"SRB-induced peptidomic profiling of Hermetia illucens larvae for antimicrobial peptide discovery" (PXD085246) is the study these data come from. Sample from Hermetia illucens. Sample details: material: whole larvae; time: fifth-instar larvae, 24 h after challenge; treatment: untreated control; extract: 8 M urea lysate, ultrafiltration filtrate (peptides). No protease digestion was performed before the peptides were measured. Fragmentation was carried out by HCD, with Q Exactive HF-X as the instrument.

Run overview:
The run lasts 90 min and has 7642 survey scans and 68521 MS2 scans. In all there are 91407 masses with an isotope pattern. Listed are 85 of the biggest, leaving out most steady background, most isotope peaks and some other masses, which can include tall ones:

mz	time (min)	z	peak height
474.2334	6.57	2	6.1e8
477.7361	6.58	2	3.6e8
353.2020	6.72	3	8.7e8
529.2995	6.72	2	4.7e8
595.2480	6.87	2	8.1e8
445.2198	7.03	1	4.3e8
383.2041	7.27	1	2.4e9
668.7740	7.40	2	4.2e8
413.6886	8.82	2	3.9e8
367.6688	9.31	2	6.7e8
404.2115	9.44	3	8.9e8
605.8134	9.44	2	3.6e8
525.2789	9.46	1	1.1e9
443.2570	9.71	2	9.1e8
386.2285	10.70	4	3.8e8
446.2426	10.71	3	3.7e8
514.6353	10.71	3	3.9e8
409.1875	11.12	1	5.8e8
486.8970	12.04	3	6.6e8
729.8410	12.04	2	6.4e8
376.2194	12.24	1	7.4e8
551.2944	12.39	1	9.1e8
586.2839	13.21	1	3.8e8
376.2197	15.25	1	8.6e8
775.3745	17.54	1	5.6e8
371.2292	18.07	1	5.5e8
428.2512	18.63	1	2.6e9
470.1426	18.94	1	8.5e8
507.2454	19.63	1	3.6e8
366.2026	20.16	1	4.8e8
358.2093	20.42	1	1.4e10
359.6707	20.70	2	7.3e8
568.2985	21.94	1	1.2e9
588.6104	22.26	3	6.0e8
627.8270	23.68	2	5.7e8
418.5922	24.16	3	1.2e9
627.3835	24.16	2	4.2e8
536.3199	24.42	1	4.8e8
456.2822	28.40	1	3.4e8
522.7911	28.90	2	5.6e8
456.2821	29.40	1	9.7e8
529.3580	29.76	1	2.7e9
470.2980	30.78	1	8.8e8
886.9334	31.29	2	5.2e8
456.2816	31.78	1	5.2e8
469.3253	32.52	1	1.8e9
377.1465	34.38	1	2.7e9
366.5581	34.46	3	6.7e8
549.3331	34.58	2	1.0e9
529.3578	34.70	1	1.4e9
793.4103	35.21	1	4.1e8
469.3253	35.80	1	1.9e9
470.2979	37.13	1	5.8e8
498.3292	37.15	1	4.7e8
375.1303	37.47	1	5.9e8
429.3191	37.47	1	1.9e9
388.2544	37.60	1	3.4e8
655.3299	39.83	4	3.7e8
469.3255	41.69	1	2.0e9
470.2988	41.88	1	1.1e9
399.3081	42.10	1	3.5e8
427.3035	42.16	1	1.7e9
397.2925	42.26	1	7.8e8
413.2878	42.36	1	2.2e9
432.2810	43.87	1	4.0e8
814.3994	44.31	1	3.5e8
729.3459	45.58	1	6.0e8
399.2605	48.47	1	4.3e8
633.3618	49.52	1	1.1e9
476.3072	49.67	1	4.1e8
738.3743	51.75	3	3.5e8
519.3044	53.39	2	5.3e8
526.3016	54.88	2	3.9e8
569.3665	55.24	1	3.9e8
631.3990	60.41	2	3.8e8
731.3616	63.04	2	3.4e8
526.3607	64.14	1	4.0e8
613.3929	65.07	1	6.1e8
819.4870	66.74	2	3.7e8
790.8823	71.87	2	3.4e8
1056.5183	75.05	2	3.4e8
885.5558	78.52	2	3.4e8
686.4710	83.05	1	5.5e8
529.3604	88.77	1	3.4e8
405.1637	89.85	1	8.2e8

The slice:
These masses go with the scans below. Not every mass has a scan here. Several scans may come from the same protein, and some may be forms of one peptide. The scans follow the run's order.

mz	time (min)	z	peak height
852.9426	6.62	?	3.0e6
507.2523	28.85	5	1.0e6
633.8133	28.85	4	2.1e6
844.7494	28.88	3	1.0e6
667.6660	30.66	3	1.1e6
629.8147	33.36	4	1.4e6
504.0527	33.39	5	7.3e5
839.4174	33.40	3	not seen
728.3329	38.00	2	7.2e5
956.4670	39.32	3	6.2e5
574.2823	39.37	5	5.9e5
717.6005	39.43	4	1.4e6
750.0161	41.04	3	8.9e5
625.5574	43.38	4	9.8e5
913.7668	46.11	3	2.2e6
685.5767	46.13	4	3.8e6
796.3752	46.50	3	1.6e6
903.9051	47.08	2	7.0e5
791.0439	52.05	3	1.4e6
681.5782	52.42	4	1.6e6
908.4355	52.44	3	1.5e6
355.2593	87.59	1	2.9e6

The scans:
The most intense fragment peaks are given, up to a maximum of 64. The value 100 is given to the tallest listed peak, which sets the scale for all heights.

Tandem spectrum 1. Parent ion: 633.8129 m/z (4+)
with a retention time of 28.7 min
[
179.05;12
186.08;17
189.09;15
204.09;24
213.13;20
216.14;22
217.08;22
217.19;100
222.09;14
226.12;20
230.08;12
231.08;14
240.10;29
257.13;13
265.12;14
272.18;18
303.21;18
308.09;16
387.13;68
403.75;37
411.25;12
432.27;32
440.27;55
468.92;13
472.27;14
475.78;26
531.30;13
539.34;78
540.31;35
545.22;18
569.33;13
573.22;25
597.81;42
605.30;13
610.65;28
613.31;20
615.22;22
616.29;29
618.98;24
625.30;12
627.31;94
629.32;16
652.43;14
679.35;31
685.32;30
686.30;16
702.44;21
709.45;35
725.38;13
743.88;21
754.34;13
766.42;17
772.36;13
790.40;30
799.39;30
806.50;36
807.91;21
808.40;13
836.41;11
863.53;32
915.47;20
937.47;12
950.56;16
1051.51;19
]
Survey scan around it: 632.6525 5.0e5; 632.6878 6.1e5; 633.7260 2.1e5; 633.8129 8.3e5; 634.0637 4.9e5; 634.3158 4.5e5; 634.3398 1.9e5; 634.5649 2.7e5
Peptide: QQM(ox)WISKQEYDESGPGIVHRK (confidence 0.98)
Protein: Actin (HERILL_LOCUS13184, A0A7R8V164)
Peaks accounted for: 303.21 [y2], 440.27 [y3], 539.34 [y4], 652.43 [y5], 709.45 [y6], 806.50 [y7], 403.75 [y7^2], 863.53 [y8], 432.27 [y8^2], 950.56 [y9], 475.78 [y9^2], 540.31 [y10^2], 597.81 [y11^2], 679.35 [y12^2], 743.88 [y13^2], 807.91 [y14^2], 915.47 [y16^2], 610.65 [y16^3], 257.13 [b2], 531.30 [y10-H2O^2], 799.39 [y14-NH3^2], 240.10 [b2-NH3], 387.13 [b3-NH3], 573.22 [b4-NH3], 685.32 [b5-H2O], 686.30 [b5-NH3], 772.36 [b6-H2O], 629.32 [parent-H2O^4], 189.09 [ES-CO internal], 216.14 [SK internal], 217.08 [ES internal]

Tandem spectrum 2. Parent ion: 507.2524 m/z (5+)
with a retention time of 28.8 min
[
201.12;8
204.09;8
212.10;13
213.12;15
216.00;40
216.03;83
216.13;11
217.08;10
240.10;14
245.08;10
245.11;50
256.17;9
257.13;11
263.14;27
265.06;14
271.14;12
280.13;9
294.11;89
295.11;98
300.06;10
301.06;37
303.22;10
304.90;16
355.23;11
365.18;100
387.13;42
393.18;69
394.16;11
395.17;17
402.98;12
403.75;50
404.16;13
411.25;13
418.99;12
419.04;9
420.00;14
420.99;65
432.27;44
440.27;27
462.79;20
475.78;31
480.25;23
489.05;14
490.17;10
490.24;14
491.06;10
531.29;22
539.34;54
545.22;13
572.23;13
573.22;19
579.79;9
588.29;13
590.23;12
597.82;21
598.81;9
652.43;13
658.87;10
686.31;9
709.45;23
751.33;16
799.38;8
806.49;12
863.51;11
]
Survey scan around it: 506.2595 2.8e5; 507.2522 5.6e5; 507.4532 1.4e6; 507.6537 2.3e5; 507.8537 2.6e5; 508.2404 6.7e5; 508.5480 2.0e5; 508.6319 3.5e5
Same neutral mass as scan 1, at another charge and at about the same time. The peaks in common include scan 1's y5, y6, y7, y7^2, y8, y8^2, y9^2 and y11^2.
Peptide: QQM(ox)WISKQEYDESGPGIVHRK (confidence 0.99)
Protein: Actin (HERILL_LOCUS13184, A0A7R8V164)
Peaks accounted for: 303.22 [y2], 440.27 [y3], 539.34 [y4], 652.43 [y5], 709.45 [y6], 355.23 [y6^2], 806.49 [y7], 403.75 [y7^2], 863.51 [y8], 432.27 [y8^2], 475.78 [y9^2], 597.82 [y11^2], 257.13 [b2], 404.16 [b3], 590.23 [b4], 588.29 [b9^2], 531.29 [y10-H2O^2], 799.38 [y14-NH3^2], 240.10 [b2-NH3], 387.13 [b3-NH3], 572.23 [b4-H2O], 573.22 [b4-NH3], 686.31 [b5-NH3], 212.10 [GPG internal]

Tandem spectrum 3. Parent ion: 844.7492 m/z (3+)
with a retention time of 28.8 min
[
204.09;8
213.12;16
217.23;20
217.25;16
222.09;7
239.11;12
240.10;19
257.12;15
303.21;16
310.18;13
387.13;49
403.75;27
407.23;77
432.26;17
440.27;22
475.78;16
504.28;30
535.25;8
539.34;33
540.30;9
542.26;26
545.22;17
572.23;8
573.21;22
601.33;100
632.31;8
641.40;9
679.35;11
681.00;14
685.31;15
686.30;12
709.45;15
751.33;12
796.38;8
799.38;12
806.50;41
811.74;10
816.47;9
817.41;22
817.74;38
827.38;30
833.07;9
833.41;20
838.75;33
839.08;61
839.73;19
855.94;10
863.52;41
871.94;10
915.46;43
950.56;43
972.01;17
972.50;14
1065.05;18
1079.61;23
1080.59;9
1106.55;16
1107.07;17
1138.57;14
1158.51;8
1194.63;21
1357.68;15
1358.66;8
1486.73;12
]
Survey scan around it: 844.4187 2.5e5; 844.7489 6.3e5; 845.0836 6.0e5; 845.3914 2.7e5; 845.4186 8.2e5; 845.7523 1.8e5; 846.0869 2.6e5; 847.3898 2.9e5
Same neutral mass as scan 2, in a different charge state and at about the same time. Shared peaks include scan 2's y3, y4, y6, y7, y7^2, y8, y8^2 and y9^2.
Peptide: QQM(ox)WISKQEYDESGPGIVHRK (confidence 0.99)
Protein: Actin (HERILL_LOCUS13184, A0A7R8V164)
Peaks accounted for: 303.21 [y2], 440.27 [y3], 539.34 [y4], 709.45 [y6], 806.50 [y7], 403.75 [y7^2], 863.52 [y8], 432.26 [y8^2], 950.56 [y9], 475.78 [y9^2], 1079.61 [y10], 540.30 [y10^2], 1194.63 [y11], 1357.68 [y12], 679.35 [y12^2], 1486.73 [y13], 871.94 [y15^2], 915.46 [y16^2], 972.01 [y17^2], 1065.05 [y18^2], 1138.57 [y19^2], 257.12 [b2], 799.38 [y14-NH3^2], 239.11 [b2-H2O], 240.10 [b2-NH3], 387.13 [b3-NH3], 572.23 [b4-H2O], 573.21 [b4-NH3], 685.31 [b5-H2O], 686.30 [b5-NH3], 1158.51 [b9-NH3], 838.75 [parent-H2O^3], 839.08 [parent-NH3^3]

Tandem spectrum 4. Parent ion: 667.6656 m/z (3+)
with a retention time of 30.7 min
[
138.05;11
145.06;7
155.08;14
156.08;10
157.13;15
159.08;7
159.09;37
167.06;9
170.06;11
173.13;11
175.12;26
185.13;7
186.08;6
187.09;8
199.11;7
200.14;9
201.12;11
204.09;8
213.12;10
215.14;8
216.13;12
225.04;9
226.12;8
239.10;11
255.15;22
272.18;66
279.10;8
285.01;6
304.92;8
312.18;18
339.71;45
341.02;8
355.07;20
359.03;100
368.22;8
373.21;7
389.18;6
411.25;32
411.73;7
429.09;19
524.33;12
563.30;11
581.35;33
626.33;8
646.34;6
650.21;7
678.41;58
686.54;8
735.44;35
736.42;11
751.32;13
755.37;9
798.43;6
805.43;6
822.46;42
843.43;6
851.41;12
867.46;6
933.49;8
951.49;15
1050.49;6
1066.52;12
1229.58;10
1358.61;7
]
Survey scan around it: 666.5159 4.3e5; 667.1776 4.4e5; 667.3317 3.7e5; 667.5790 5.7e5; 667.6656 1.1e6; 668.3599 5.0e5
Peptide: WISKQEYDESGPGIVHR (confidence 0.99)
Protein: Actin (HERILL_LOCUS13184, A0A7R8V164)
Peaks accounted for: 175.12 [y1], 312.18 [y2], 411.25 [y3], 524.33 [y4], 581.35 [y5], 678.41 [y6], 339.71 [y6^2], 735.44 [y7], 368.22 [y7^2], 822.46 [y8], 411.73 [y8^2], 951.49 [y9], 1066.52 [y10], 1229.58 [y11], 1358.61 [y12], 851.41 [y15^2], 1050.49 [b8], 805.43 [y8-NH3], 933.49 [y9-H2O], 626.33 [b5-NH3], 755.37 [b6-NH3], 272.18 [a2], 145.06 [SG internal], 155.08 [GP internal], 173.13 [IS-CO internal], 201.12 [IS internal], 216.13 [SK internal], 279.10 [YD internal], 159.09 [Imm-W]

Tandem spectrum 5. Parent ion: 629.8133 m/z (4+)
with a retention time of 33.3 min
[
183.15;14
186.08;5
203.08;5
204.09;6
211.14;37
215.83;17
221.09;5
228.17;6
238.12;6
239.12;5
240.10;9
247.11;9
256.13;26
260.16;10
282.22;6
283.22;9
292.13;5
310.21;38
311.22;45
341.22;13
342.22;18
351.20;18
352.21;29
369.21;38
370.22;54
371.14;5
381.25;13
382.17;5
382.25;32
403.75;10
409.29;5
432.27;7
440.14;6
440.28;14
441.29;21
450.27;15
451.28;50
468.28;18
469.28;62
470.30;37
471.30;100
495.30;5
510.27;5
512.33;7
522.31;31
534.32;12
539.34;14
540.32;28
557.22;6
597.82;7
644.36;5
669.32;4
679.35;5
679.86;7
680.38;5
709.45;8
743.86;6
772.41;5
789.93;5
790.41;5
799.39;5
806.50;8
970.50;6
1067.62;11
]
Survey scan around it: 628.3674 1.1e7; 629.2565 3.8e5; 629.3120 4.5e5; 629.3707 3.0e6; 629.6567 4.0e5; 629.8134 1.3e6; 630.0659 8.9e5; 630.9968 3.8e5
Compared with scan 1, the neutral mass is about 16.00 Da lighter. Recurring here: that scan's y4, y6, y7, y7^2, y8^2, y11^2, y12^2 and y13^2.
Peptide: QQMWISKQEYDESGPGIVHRK (confidence 0.90)
Protein: Actin (HERILL_LOCUS13184, A0A7R8V164)
Peaks accounted for: 539.34 [y4], 709.45 [y6], 806.50 [y7], 403.75 [y7^2], 432.27 [y8^2], 597.82 [y11^2], 679.35 [y12^2], 743.86 [y13^2], 522.31 [y4-NH3], 799.39 [y14-NH3^2], 239.12 [b2-H2O], 240.10 [b2-NH3], 371.14 [b3-NH3], 557.22 [b4-NH3], 669.32 [b5-H2O]

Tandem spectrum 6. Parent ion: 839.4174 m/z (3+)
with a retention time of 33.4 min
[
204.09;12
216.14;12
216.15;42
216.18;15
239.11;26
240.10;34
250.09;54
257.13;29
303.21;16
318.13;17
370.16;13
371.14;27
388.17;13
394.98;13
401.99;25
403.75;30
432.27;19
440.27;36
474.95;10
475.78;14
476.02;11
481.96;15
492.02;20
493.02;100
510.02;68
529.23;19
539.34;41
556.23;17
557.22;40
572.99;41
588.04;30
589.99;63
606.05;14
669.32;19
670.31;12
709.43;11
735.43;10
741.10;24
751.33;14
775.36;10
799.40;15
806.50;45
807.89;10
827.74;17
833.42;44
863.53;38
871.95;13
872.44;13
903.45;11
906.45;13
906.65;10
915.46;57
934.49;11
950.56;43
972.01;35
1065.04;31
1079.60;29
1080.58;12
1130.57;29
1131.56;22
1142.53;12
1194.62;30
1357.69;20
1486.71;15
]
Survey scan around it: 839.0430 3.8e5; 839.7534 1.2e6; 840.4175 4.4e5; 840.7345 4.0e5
The same neutral mass as scan 5, in a different charge state and at about the same time. The peaks in common include scan 5's y4, y7, y7^2 and y8^2.
Peptide: QQMWISKQEYDESGPGIVHRK (confidence 0.99)
Protein: Actin (HERILL_LOCUS13184, A0A7R8V164)
Peaks accounted for: 303.21 [y2], 440.27 [y3], 539.34 [y4], 806.50 [y7], 403.75 [y7^2], 863.53 [y8], 432.27 [y8^2], 950.56 [y9], 475.78 [y9^2], 1079.60 [y10], 1194.62 [y11], 1357.69 [y12], 807.89 [y14^2], 871.95 [y15^2], 915.46 [y16^2], 972.01 [y17^2], 1065.04 [y18^2], 1130.57 [y19^2], 257.13 [b2], 388.17 [b3], 906.45 [y16-H2O^2], 239.11 [b2-H2O], 240.10 [b2-NH3], 370.16 [b3-H2O], 371.14 [b3-NH3], 556.23 [b4-H2O], 557.22 [b4-NH3], 669.32 [b5-H2O], 670.31 [b5-NH3], 1142.53 [b9-NH3], 833.42 [parent-H2O^3], 216.14 [SK internal], 318.13 [MW internal]

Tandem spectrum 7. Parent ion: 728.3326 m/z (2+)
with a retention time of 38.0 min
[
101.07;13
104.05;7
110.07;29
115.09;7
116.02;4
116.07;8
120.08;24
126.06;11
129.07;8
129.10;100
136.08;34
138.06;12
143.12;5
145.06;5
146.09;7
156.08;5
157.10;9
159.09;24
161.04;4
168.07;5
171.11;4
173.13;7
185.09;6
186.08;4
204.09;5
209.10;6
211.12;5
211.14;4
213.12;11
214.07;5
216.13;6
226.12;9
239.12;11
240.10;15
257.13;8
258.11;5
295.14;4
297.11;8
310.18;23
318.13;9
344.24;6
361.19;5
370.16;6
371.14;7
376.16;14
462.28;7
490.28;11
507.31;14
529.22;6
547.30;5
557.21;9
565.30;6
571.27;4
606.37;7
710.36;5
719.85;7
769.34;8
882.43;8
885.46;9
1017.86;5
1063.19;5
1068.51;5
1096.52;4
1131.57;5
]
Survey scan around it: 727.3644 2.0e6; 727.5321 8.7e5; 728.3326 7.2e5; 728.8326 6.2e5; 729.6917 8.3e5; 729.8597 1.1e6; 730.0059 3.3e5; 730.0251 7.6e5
Peptide: QQMWISKQEYD (confidence 0.98)
Protein: Actin (HERILL_LOCUS13184, A0A7R8V164)
Peaks accounted for: 297.11 [y2], 769.34 [y6], 882.43 [y7], 1068.51 [y8], 257.13 [b2], 376.16 [y6-H2O^2], 239.12 [b2-H2O], 240.10 [b2-NH3], 370.16 [b3-H2O], 371.14 [b3-NH3], 557.21 [b4-NH3], 571.27 [b9-H2O^2], 101.07 [a1], 104.05 [Imm-M], 136.08 [Imm-Y], 159.09 [Imm-W]

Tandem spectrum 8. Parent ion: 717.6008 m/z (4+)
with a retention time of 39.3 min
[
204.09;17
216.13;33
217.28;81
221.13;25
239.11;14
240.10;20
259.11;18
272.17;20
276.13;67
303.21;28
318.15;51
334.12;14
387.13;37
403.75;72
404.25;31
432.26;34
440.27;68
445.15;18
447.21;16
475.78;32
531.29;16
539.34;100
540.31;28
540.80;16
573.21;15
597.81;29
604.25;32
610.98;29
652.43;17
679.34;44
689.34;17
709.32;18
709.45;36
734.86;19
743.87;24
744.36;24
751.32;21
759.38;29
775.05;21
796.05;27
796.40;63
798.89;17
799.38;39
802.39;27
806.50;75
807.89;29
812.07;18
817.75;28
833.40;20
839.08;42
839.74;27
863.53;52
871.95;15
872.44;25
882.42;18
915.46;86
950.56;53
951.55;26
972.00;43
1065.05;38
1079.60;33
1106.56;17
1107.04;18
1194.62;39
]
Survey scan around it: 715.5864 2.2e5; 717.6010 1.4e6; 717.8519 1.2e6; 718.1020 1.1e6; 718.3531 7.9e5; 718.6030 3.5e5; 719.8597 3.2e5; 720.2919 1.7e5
Against scan 3, the neutral mass is about 335.15 Da heavier. The peaks in common include that scan's y10, y10^2, y11, y12^2, y15^2, y16^2, y17^2 and y18^2.
Peptide: STFQQM(ox)WISKQEYDESGPGIVHRK (confidence 0.99)
Protein: Actin (HERILL_LOCUS13184, A0A7R8V164)
Peaks accounted for: 303.21 [y2], 440.27 [y3], 539.34 [y4], 652.43 [y5], 709.45 [y6], 806.50 [y7], 403.75 [y7^2], 863.53 [y8], 432.26 [y8^2], 950.56 [y9], 475.78 [y9^2], 1079.60 [y10], 540.31 [y10^2], 1194.62 [y11], 597.81 [y11^2], 679.34 [y12^2], 743.87 [y13^2], 807.89 [y14^2], 871.95 [y15^2], 915.46 [y16^2], 972.00 [y17^2], 1065.05 [y18^2], 759.38 [y19^3], 531.29 [y10-H2O^2], 734.86 [y13-H2O^2], 798.89 [y14-H2O^2], 799.38 [y14-NH3^2], 318.15 [b3-H2O], 216.13 [SK internal], 276.13 [FQ internal], 334.12 [M(ox)W internal], 447.21 [M(ox)WI internal], 744.36 [y13^2 iso1]

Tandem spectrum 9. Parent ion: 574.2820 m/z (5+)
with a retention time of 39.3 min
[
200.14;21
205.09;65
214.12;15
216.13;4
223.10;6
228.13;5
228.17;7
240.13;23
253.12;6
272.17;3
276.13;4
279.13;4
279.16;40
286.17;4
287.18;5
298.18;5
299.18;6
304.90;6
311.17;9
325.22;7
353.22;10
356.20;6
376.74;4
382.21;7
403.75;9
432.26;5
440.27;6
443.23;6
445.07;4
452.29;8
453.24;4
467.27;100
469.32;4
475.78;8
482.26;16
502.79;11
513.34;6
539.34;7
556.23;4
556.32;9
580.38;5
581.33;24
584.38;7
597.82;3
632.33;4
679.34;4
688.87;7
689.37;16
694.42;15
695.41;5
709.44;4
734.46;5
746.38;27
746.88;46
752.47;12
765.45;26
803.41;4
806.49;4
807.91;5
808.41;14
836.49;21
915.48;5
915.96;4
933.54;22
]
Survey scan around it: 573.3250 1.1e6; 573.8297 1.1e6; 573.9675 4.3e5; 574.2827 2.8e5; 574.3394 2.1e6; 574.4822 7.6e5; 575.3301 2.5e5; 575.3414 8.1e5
Same neutral mass as scan 8, at another charge and at about the same time. Shared peaks include that scan's y6, y7, y7^2, y8^2, y9^2, y11^2, y12^2 and y16^2.
Peptide: STFQQM(ox)WISKQEYDESGPGIVHRK (confidence 0.90)
Protein: Actin (HERILL_LOCUS13184, A0A7R8V164)
Peaks accounted for: 440.27 [y3], 539.34 [y4], 709.44 [y6], 806.49 [y7], 403.75 [y7^2], 432.26 [y8^2], 475.78 [y9^2], 597.82 [y11^2], 679.34 [y12^2], 453.24 [y12^3], 807.91 [y14^2], 915.48 [y16^2], 933.54 [y9-NH3], 467.27 [y9-NH3^2]

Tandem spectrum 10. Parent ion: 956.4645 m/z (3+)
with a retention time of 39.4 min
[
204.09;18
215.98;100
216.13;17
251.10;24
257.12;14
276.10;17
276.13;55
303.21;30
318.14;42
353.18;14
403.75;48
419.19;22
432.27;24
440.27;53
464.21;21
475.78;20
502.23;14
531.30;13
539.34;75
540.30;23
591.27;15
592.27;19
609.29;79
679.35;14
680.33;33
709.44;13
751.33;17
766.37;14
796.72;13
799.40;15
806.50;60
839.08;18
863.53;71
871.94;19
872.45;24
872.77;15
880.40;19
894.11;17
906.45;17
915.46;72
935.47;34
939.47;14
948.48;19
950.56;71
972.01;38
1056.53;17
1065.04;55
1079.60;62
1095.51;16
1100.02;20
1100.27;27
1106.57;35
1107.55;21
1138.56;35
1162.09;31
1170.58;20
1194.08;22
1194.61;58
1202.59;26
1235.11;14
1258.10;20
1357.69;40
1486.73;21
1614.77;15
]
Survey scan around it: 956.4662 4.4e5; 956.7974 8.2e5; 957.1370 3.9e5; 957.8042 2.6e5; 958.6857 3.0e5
Same neutral mass as scan 9, in a different charge state and at about the same time. Shared peaks include that scan's y4, y6, y7, y7^2, y8^2, y9^2, y12^2 and y16^2.
Peptide: STFQQM(ox)WISKQEYDESGPGIVHRK (confidence 0.99)
Protein: Actin (HERILL_LOCUS13184, A0A7R8V164)
Peaks accounted for: 303.21 [y2], 440.27 [y3], 539.34 [y4], 709.44 [y6], 806.50 [y7], 403.75 [y7^2], 863.53 [y8], 432.27 [y8^2], 950.56 [y9], 475.78 [y9^2], 1079.60 [y10], 540.30 [y10^2], 1194.61 [y11], 1357.69 [y12], 679.35 [y12^2], 1486.73 [y13], 1614.77 [y14], 871.94 [y15^2], 915.46 [y16^2], 972.01 [y17^2], 1065.04 [y18^2], 1138.56 [y19^2], 1202.59 [y20^2], 464.21 [b4], 592.27 [b5], 531.30 [y10-H2O^2], 799.40 [y14-NH3^2], 906.45 [y16-H2O^2], 1056.53 [y18-NH3^2], 1106.57 [y19-CH4SO^2], 1194.08 [y20-NH3^2], 1258.10 [y21-NH3^2], 318.14 [b3-H2O], 216.13 [SK internal], 257.12 [QQ internal], 276.10 [QM(ox) internal], 276.13 [FQ internal], 872.45 [y15^2 iso1]

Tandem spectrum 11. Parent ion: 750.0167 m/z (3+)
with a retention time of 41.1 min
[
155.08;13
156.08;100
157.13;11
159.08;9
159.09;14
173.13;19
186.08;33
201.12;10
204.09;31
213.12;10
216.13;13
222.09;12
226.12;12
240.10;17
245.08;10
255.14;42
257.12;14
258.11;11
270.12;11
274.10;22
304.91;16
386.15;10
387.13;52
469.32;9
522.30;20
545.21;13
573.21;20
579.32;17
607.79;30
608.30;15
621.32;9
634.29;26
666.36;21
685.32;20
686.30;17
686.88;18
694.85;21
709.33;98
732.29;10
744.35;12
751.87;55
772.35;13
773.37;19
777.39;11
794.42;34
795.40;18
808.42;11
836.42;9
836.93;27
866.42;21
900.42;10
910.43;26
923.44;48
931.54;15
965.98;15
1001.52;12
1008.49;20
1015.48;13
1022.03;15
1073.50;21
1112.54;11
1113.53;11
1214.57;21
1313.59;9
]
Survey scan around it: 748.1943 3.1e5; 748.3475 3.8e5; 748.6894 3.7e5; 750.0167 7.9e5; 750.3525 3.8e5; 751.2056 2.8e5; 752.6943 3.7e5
Compared with scan 1, the neutral mass is about 284.19 Da lighter. Recurring here: that scan's b2. Shifted by that mass: scan 1's y3 to 156.08 (y1 here), y4 to 255.14 (y2 here), y7 to 522.30 (y5 here), y8 to 579.32 (y6 here), y9 to 666.36 (y7 here).
Peptide: QQM(ox)WISKQEYDESGPGIVH (confidence 0.99)
Protein: Actin (HERILL_LOCUS13184, A0A7R8V164)
Peaks accounted for: 156.08 [y1], 255.14 [y2], 522.30 [y5], 579.32 [y6], 666.36 [y7], 795.40 [y8], 910.43 [y9], 1073.50 [y10], 773.37 [y14^2], 257.12 [b2], 777.39 [y8-H2O], 240.10 [b2-NH3], 386.15 [b3-H2O], 387.13 [b3-NH3], 573.21 [b4-NH3], 686.30 [b5-NH3], 772.35 [b6-H2O], 744.35 [parent-NH3^3], 274.10 [ESG internal], 159.09 [Imm-W]

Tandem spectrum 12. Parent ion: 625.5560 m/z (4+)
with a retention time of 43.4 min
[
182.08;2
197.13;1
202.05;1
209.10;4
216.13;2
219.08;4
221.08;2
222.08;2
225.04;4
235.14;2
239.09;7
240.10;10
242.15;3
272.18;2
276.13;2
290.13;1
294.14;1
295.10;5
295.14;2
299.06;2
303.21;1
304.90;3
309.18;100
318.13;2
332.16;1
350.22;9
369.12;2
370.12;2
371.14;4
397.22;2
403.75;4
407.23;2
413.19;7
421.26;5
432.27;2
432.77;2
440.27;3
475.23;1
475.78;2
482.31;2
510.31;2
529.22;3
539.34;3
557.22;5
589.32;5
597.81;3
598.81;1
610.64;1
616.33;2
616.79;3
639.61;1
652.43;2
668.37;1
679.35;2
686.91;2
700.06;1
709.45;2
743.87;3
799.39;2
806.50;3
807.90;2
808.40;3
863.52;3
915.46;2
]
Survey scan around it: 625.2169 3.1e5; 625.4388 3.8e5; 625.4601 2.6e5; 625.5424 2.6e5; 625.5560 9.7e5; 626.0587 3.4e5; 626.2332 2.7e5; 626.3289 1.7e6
Compared with scan 5, this peptide measures about 17.03 Da lighter. The peaks in common include that scan's y4, y6, y7, y7^2, y8^2, y11^2, y12^2 and y13^2.
Peptide: (pyro)-QQMWISKQEYDESGPGIVHRK (confidence 0.99)
Protein: Actin (HERILL_LOCUS13184, A0A7R8V164)
Peaks accounted for: 303.21 [y2], 440.27 [y3], 539.34 [y4], 652.43 [y5], 709.45 [y6], 806.50 [y7], 403.75 [y7^2], 863.52 [y8], 432.27 [y8^2], 475.78 [y9^2], 597.81 [y11^2], 679.35 [y12^2], 743.87 [y13^2], 807.90 [y14^2], 915.46 [y16^2], 610.64 [y16^3], 240.10 [b2], 371.14 [b3], 557.22 [b4], 799.39 [y14-NH3^2], 222.08 [b2-H2O], 529.22 [a4], 350.22 [IVH internal], 808.40 [y14^2 iso1]

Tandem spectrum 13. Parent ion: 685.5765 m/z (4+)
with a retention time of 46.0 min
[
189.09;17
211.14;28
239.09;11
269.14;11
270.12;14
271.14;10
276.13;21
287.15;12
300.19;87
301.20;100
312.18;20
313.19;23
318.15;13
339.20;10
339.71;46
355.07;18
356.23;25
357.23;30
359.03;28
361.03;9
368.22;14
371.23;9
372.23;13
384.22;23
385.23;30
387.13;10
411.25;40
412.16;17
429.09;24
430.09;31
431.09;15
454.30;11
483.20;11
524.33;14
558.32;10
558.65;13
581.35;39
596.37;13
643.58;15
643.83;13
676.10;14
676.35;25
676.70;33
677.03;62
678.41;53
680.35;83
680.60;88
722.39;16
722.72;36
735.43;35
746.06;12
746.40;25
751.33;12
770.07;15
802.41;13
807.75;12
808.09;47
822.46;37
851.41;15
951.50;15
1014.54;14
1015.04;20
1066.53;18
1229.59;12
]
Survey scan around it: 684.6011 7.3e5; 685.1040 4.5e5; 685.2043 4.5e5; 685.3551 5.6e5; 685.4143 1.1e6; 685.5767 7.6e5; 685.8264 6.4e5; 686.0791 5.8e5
Relative to scan 10, the neutral mass is about 128.09 Da lighter. Moved by the same mass, divided by the ion's charge: scan 10's y3 to 312.18 (y2 here), y4 to 411.25 (y3 here), y6 to 581.35 (y5 here), y7 to 678.41 (y6 here), y7^2 to 339.71 (y6^2 here).
Peptide: STFQQM(ox)WISKQEYDESGPGIVHR (confidence 0.98)
Protein: Actin (HERILL_LOCUS13184, A0A7R8V164)
Peaks accounted for: 312.18 [y2], 411.25 [y3], 524.33 [y4], 581.35 [y5], 678.41 [y6], 339.71 [y6^2], 735.43 [y7], 368.22 [y7^2], 822.46 [y8], 951.50 [y9], 1066.53 [y10], 1229.59 [y11], 851.41 [y15^2], 189.09 [b2], 318.15 [b3-H2O]

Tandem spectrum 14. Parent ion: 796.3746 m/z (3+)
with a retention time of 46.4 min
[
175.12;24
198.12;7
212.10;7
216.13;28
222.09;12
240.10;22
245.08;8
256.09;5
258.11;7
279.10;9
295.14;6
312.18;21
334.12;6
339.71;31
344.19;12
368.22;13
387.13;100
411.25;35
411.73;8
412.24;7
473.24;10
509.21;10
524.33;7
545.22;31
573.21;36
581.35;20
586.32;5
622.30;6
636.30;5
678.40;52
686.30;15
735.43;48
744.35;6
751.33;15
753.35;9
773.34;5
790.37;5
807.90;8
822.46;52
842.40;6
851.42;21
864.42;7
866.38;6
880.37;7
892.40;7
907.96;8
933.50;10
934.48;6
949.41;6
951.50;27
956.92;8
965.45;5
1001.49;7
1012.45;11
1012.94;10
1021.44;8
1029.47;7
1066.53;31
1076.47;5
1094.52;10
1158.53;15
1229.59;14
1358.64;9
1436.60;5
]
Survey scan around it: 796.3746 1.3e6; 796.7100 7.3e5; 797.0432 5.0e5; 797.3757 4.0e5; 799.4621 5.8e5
Compared with scan 13, the neutral mass is about 352.17 Da lighter. Shared peaks include that scan's y6^2, y7, y7^2, y8, y9, y10, y11 and y15^2.
Peptide: (pyro)-QQM(ox)WISKQEYDESGPGIVHR (confidence 0.99)
Protein: Actin (HERILL_LOCUS13184, A0A7R8V164)
Peaks accounted for: 175.12 [y1], 312.18 [y2], 411.25 [y3], 524.33 [y4], 581.35 [y5], 678.40 [y6], 339.71 [y6^2], 735.43 [y7], 368.22 [y7^2], 822.46 [y8], 411.73 [y8^2], 951.50 [y9], 1066.53 [y10], 1229.59 [y11], 1358.64 [y12], 807.90 [y14^2], 851.42 [y15^2], 907.96 [y16^2], 240.10 [b2], 387.13 [b3], 573.21 [b4], 686.30 [b5], 1029.47 [b8], 1158.53 [b9], 1436.60 [b11], 933.50 [y9-H2O], 934.48 [y9-NH3], 842.40 [y15-H2O^2], 222.09 [b2-H2O], 509.21 [b4-CH4SO], 622.30 [b5-CH4SO], 1012.45 [b8-NH3], 1094.52 [b9-CH4SO], 212.10 [a2], 545.22 [a4], 1001.49 [a8], 790.37 [parent-H2O^3], 198.12 [SK-H2O internal], 216.13 [SK internal], 245.08 [DE internal], 258.11 [QE internal], 279.10 [YD internal], 334.12 [M(ox)W internal], 344.19 [SKQ internal], 473.24 [SKQE internal]

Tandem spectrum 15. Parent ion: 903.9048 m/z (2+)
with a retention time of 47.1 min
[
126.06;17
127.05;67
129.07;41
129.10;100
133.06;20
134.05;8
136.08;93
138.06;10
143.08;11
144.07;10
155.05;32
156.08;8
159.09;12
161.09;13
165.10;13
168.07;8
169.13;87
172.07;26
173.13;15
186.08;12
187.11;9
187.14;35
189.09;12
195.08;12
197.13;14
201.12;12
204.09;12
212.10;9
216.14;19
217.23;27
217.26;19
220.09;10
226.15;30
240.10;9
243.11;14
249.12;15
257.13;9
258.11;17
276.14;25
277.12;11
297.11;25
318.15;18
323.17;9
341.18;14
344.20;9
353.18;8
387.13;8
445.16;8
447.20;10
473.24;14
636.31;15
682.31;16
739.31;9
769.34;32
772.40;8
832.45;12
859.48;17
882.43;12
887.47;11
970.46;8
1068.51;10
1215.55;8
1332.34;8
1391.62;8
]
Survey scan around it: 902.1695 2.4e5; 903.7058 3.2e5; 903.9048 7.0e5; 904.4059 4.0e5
Relative to scan 13, this peptide measures about 932.48 Da lighter. The peaks in common include scan 13's b2. Shifted by that mass: scan 13's y10 to 134.05 (y1 here), y11 to 297.11 (y2 here).
Peptide: STFQQM(ox)WISKQEYD (confidence 0.99)
Protein: Actin (HERILL_LOCUS13184, A0A7R8V164)
Peaks accounted for: 134.05 [y1], 297.11 [y2], 682.31 [y5], 769.34 [y6], 882.43 [y7], 1068.51 [y8], 1215.55 [y9], 189.09 [b2], 739.31 [b6], 318.15 [b3-H2O], 161.09 [a2], 344.20 [SKQ internal], 473.24 [SKQE internal], 136.08 [Imm-Y], 159.09 [Imm-W]

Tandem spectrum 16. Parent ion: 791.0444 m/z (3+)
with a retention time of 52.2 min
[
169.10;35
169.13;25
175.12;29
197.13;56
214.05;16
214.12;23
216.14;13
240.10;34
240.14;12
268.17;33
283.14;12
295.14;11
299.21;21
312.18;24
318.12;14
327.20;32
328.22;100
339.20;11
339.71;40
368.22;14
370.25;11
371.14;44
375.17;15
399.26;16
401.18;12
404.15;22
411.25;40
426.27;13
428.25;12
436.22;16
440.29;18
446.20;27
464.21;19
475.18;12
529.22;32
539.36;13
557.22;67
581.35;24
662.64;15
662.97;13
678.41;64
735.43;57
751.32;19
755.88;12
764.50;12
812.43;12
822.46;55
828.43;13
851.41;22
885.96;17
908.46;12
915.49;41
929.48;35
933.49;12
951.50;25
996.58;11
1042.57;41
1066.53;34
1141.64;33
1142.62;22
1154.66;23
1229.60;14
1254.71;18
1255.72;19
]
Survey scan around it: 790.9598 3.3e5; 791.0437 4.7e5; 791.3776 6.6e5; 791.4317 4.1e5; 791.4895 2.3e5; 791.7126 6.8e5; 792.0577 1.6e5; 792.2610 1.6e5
Relative to scan 14, the neutral mass is about 15.99 Da lighter. Shared peaks include that scan's y6^2, y7, y7^2, y8, y9, y10, y11 and y15^2. Shifted by that mass: scan 14's b3 to 371.14, b4 to 557.22.
Peptide: (pyro)-QQMWISKQEYDESGPGIVHR (confidence 0.99)
Protein: Actin (HERILL_LOCUS13184, A0A7R8V164)
Peaks accounted for: 175.12 [y1], 312.18 [y2], 411.25 [y3], 581.35 [y5], 678.41 [y6], 339.71 [y6^2], 735.43 [y7], 368.22 [y7^2], 822.46 [y8], 951.50 [y9], 1066.53 [y10], 1229.60 [y11], 851.41 [y15^2], 240.10 [b2], 371.14 [b3], 557.22 [b4], 933.49 [y9-H2O], 529.22 [a4], 268.17 [PGI internal]

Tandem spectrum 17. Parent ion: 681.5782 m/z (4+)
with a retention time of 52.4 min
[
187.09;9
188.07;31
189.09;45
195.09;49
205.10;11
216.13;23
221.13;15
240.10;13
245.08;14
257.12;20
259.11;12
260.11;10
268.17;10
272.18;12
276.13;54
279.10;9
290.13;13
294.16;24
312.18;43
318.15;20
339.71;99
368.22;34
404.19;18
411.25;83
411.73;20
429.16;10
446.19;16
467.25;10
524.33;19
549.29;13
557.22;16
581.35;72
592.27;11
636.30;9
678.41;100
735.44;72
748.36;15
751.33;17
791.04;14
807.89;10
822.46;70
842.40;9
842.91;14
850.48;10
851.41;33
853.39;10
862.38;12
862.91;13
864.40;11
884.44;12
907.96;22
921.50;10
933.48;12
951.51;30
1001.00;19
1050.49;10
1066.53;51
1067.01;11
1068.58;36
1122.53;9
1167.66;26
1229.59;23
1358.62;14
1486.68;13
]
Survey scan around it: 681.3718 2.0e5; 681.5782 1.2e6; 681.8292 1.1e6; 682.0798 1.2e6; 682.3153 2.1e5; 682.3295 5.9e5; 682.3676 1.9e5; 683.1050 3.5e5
Against scan 13, this peptide measures about 15.99 Da lighter. Shared peaks include scan 13's y6^2, y7, y7^2, y8, y9, y10, y11 and y15^2.
Peptide: STFQQMWISKQEYDESGPGIVHR (confidence 0.99)
Protein: Actin (HERILL_LOCUS13184, A0A7R8V164)
Peaks accounted for: 312.18 [y2], 411.25 [y3], 524.33 [y4], 581.35 [y5], 678.41 [y6], 339.71 [y6^2], 735.44 [y7], 368.22 [y7^2], 822.46 [y8], 411.73 [y8^2], 951.51 [y9], 1066.53 [y10], 1229.59 [y11], 1358.62 [y12], 1486.68 [y13], 807.89 [y14^2], 851.41 [y15^2], 907.96 [y16^2], 1001.00 [y17^2], 189.09 [b2], 592.27 [b5], 933.48 [y9-H2O], 467.25 [y9-H2O^2], 842.40 [y15-H2O^2], 842.91 [y15-NH3^2], 318.15 [b3-H2O], 216.13 [SK internal], 245.08 [DE internal], 257.12 [QQ internal], 260.11 [QM internal], 268.17 [PGI internal], 276.13 [FQ internal], 279.10 [YD internal], 404.19 [FQQ internal]

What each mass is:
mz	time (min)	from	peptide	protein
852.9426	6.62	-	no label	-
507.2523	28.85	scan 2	QQM(ox)WISKQEYDESGPGIVHRK	Actin (A0A7R8V164)
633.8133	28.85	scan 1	QQM(ox)WISKQEYDESGPGIVHRK	Actin (A0A7R8V164)
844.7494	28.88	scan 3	QQM(ox)WISKQEYDESGPGIVHRK	Actin (A0A7R8V164)
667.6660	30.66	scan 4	WISKQEYDESGPGIVHR	Actin (A0A7R8V164)
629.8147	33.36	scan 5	QQMWISKQEYDESGPGIVHRK	Actin (A0A7R8V164)
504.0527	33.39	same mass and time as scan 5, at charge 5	QQMWISKQEYDESGPGIVHRK	Actin (A0A7R8V164)
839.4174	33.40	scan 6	QQMWISKQEYDESGPGIVHRK	Actin (A0A7R8V164)
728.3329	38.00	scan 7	QQMWISKQEYD	Actin (A0A7R8V164)
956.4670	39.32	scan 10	STFQQM(ox)WISKQEYDESGPGIVHRK	Actin (A0A7R8V164)
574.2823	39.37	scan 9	STFQQM(ox)WISKQEYDESGPGIVHRK	Actin (A0A7R8V164)
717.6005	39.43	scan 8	STFQQM(ox)WISKQEYDESGPGIVHRK	Actin (A0A7R8V164)
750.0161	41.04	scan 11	QQM(ox)WISKQEYDESGPGIVH	Actin (A0A7R8V164)
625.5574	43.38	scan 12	(pyro)-QQMWISKQEYDESGPGIVHRK	Actin (A0A7R8V164)
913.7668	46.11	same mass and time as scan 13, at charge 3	STFQQM(ox)WISKQEYDESGPGIVHR	Actin (A0A7R8V164)
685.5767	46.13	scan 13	STFQQM(ox)WISKQEYDESGPGIVHR	Actin (A0A7R8V164)
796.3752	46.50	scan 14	(pyro)-QQM(ox)WISKQEYDESGPGIVHR	Actin (A0A7R8V164)
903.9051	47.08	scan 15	STFQQM(ox)WISKQEYD	Actin (A0A7R8V164)
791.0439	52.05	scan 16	(pyro)-QQMWISKQEYDESGPGIVHR	Actin (A0A7R8V164)
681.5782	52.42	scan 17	STFQQMWISKQEYDESGPGIVHR	Actin (A0A7R8V164)
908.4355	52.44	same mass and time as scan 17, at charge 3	STFQQMWISKQEYDESGPGIVHR	Actin (A0A7R8V164)
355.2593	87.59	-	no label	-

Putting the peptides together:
- Scans 1, 2, 3, 4, 5, 6, 7, 8, 9, 10, 11, 12, 13, 14, 15, 16 and 17: 8 peptides of Actin (HERILL_LOCUS13184, A0A7R8V164). These scans cover residues 351-374 of its 376 residues.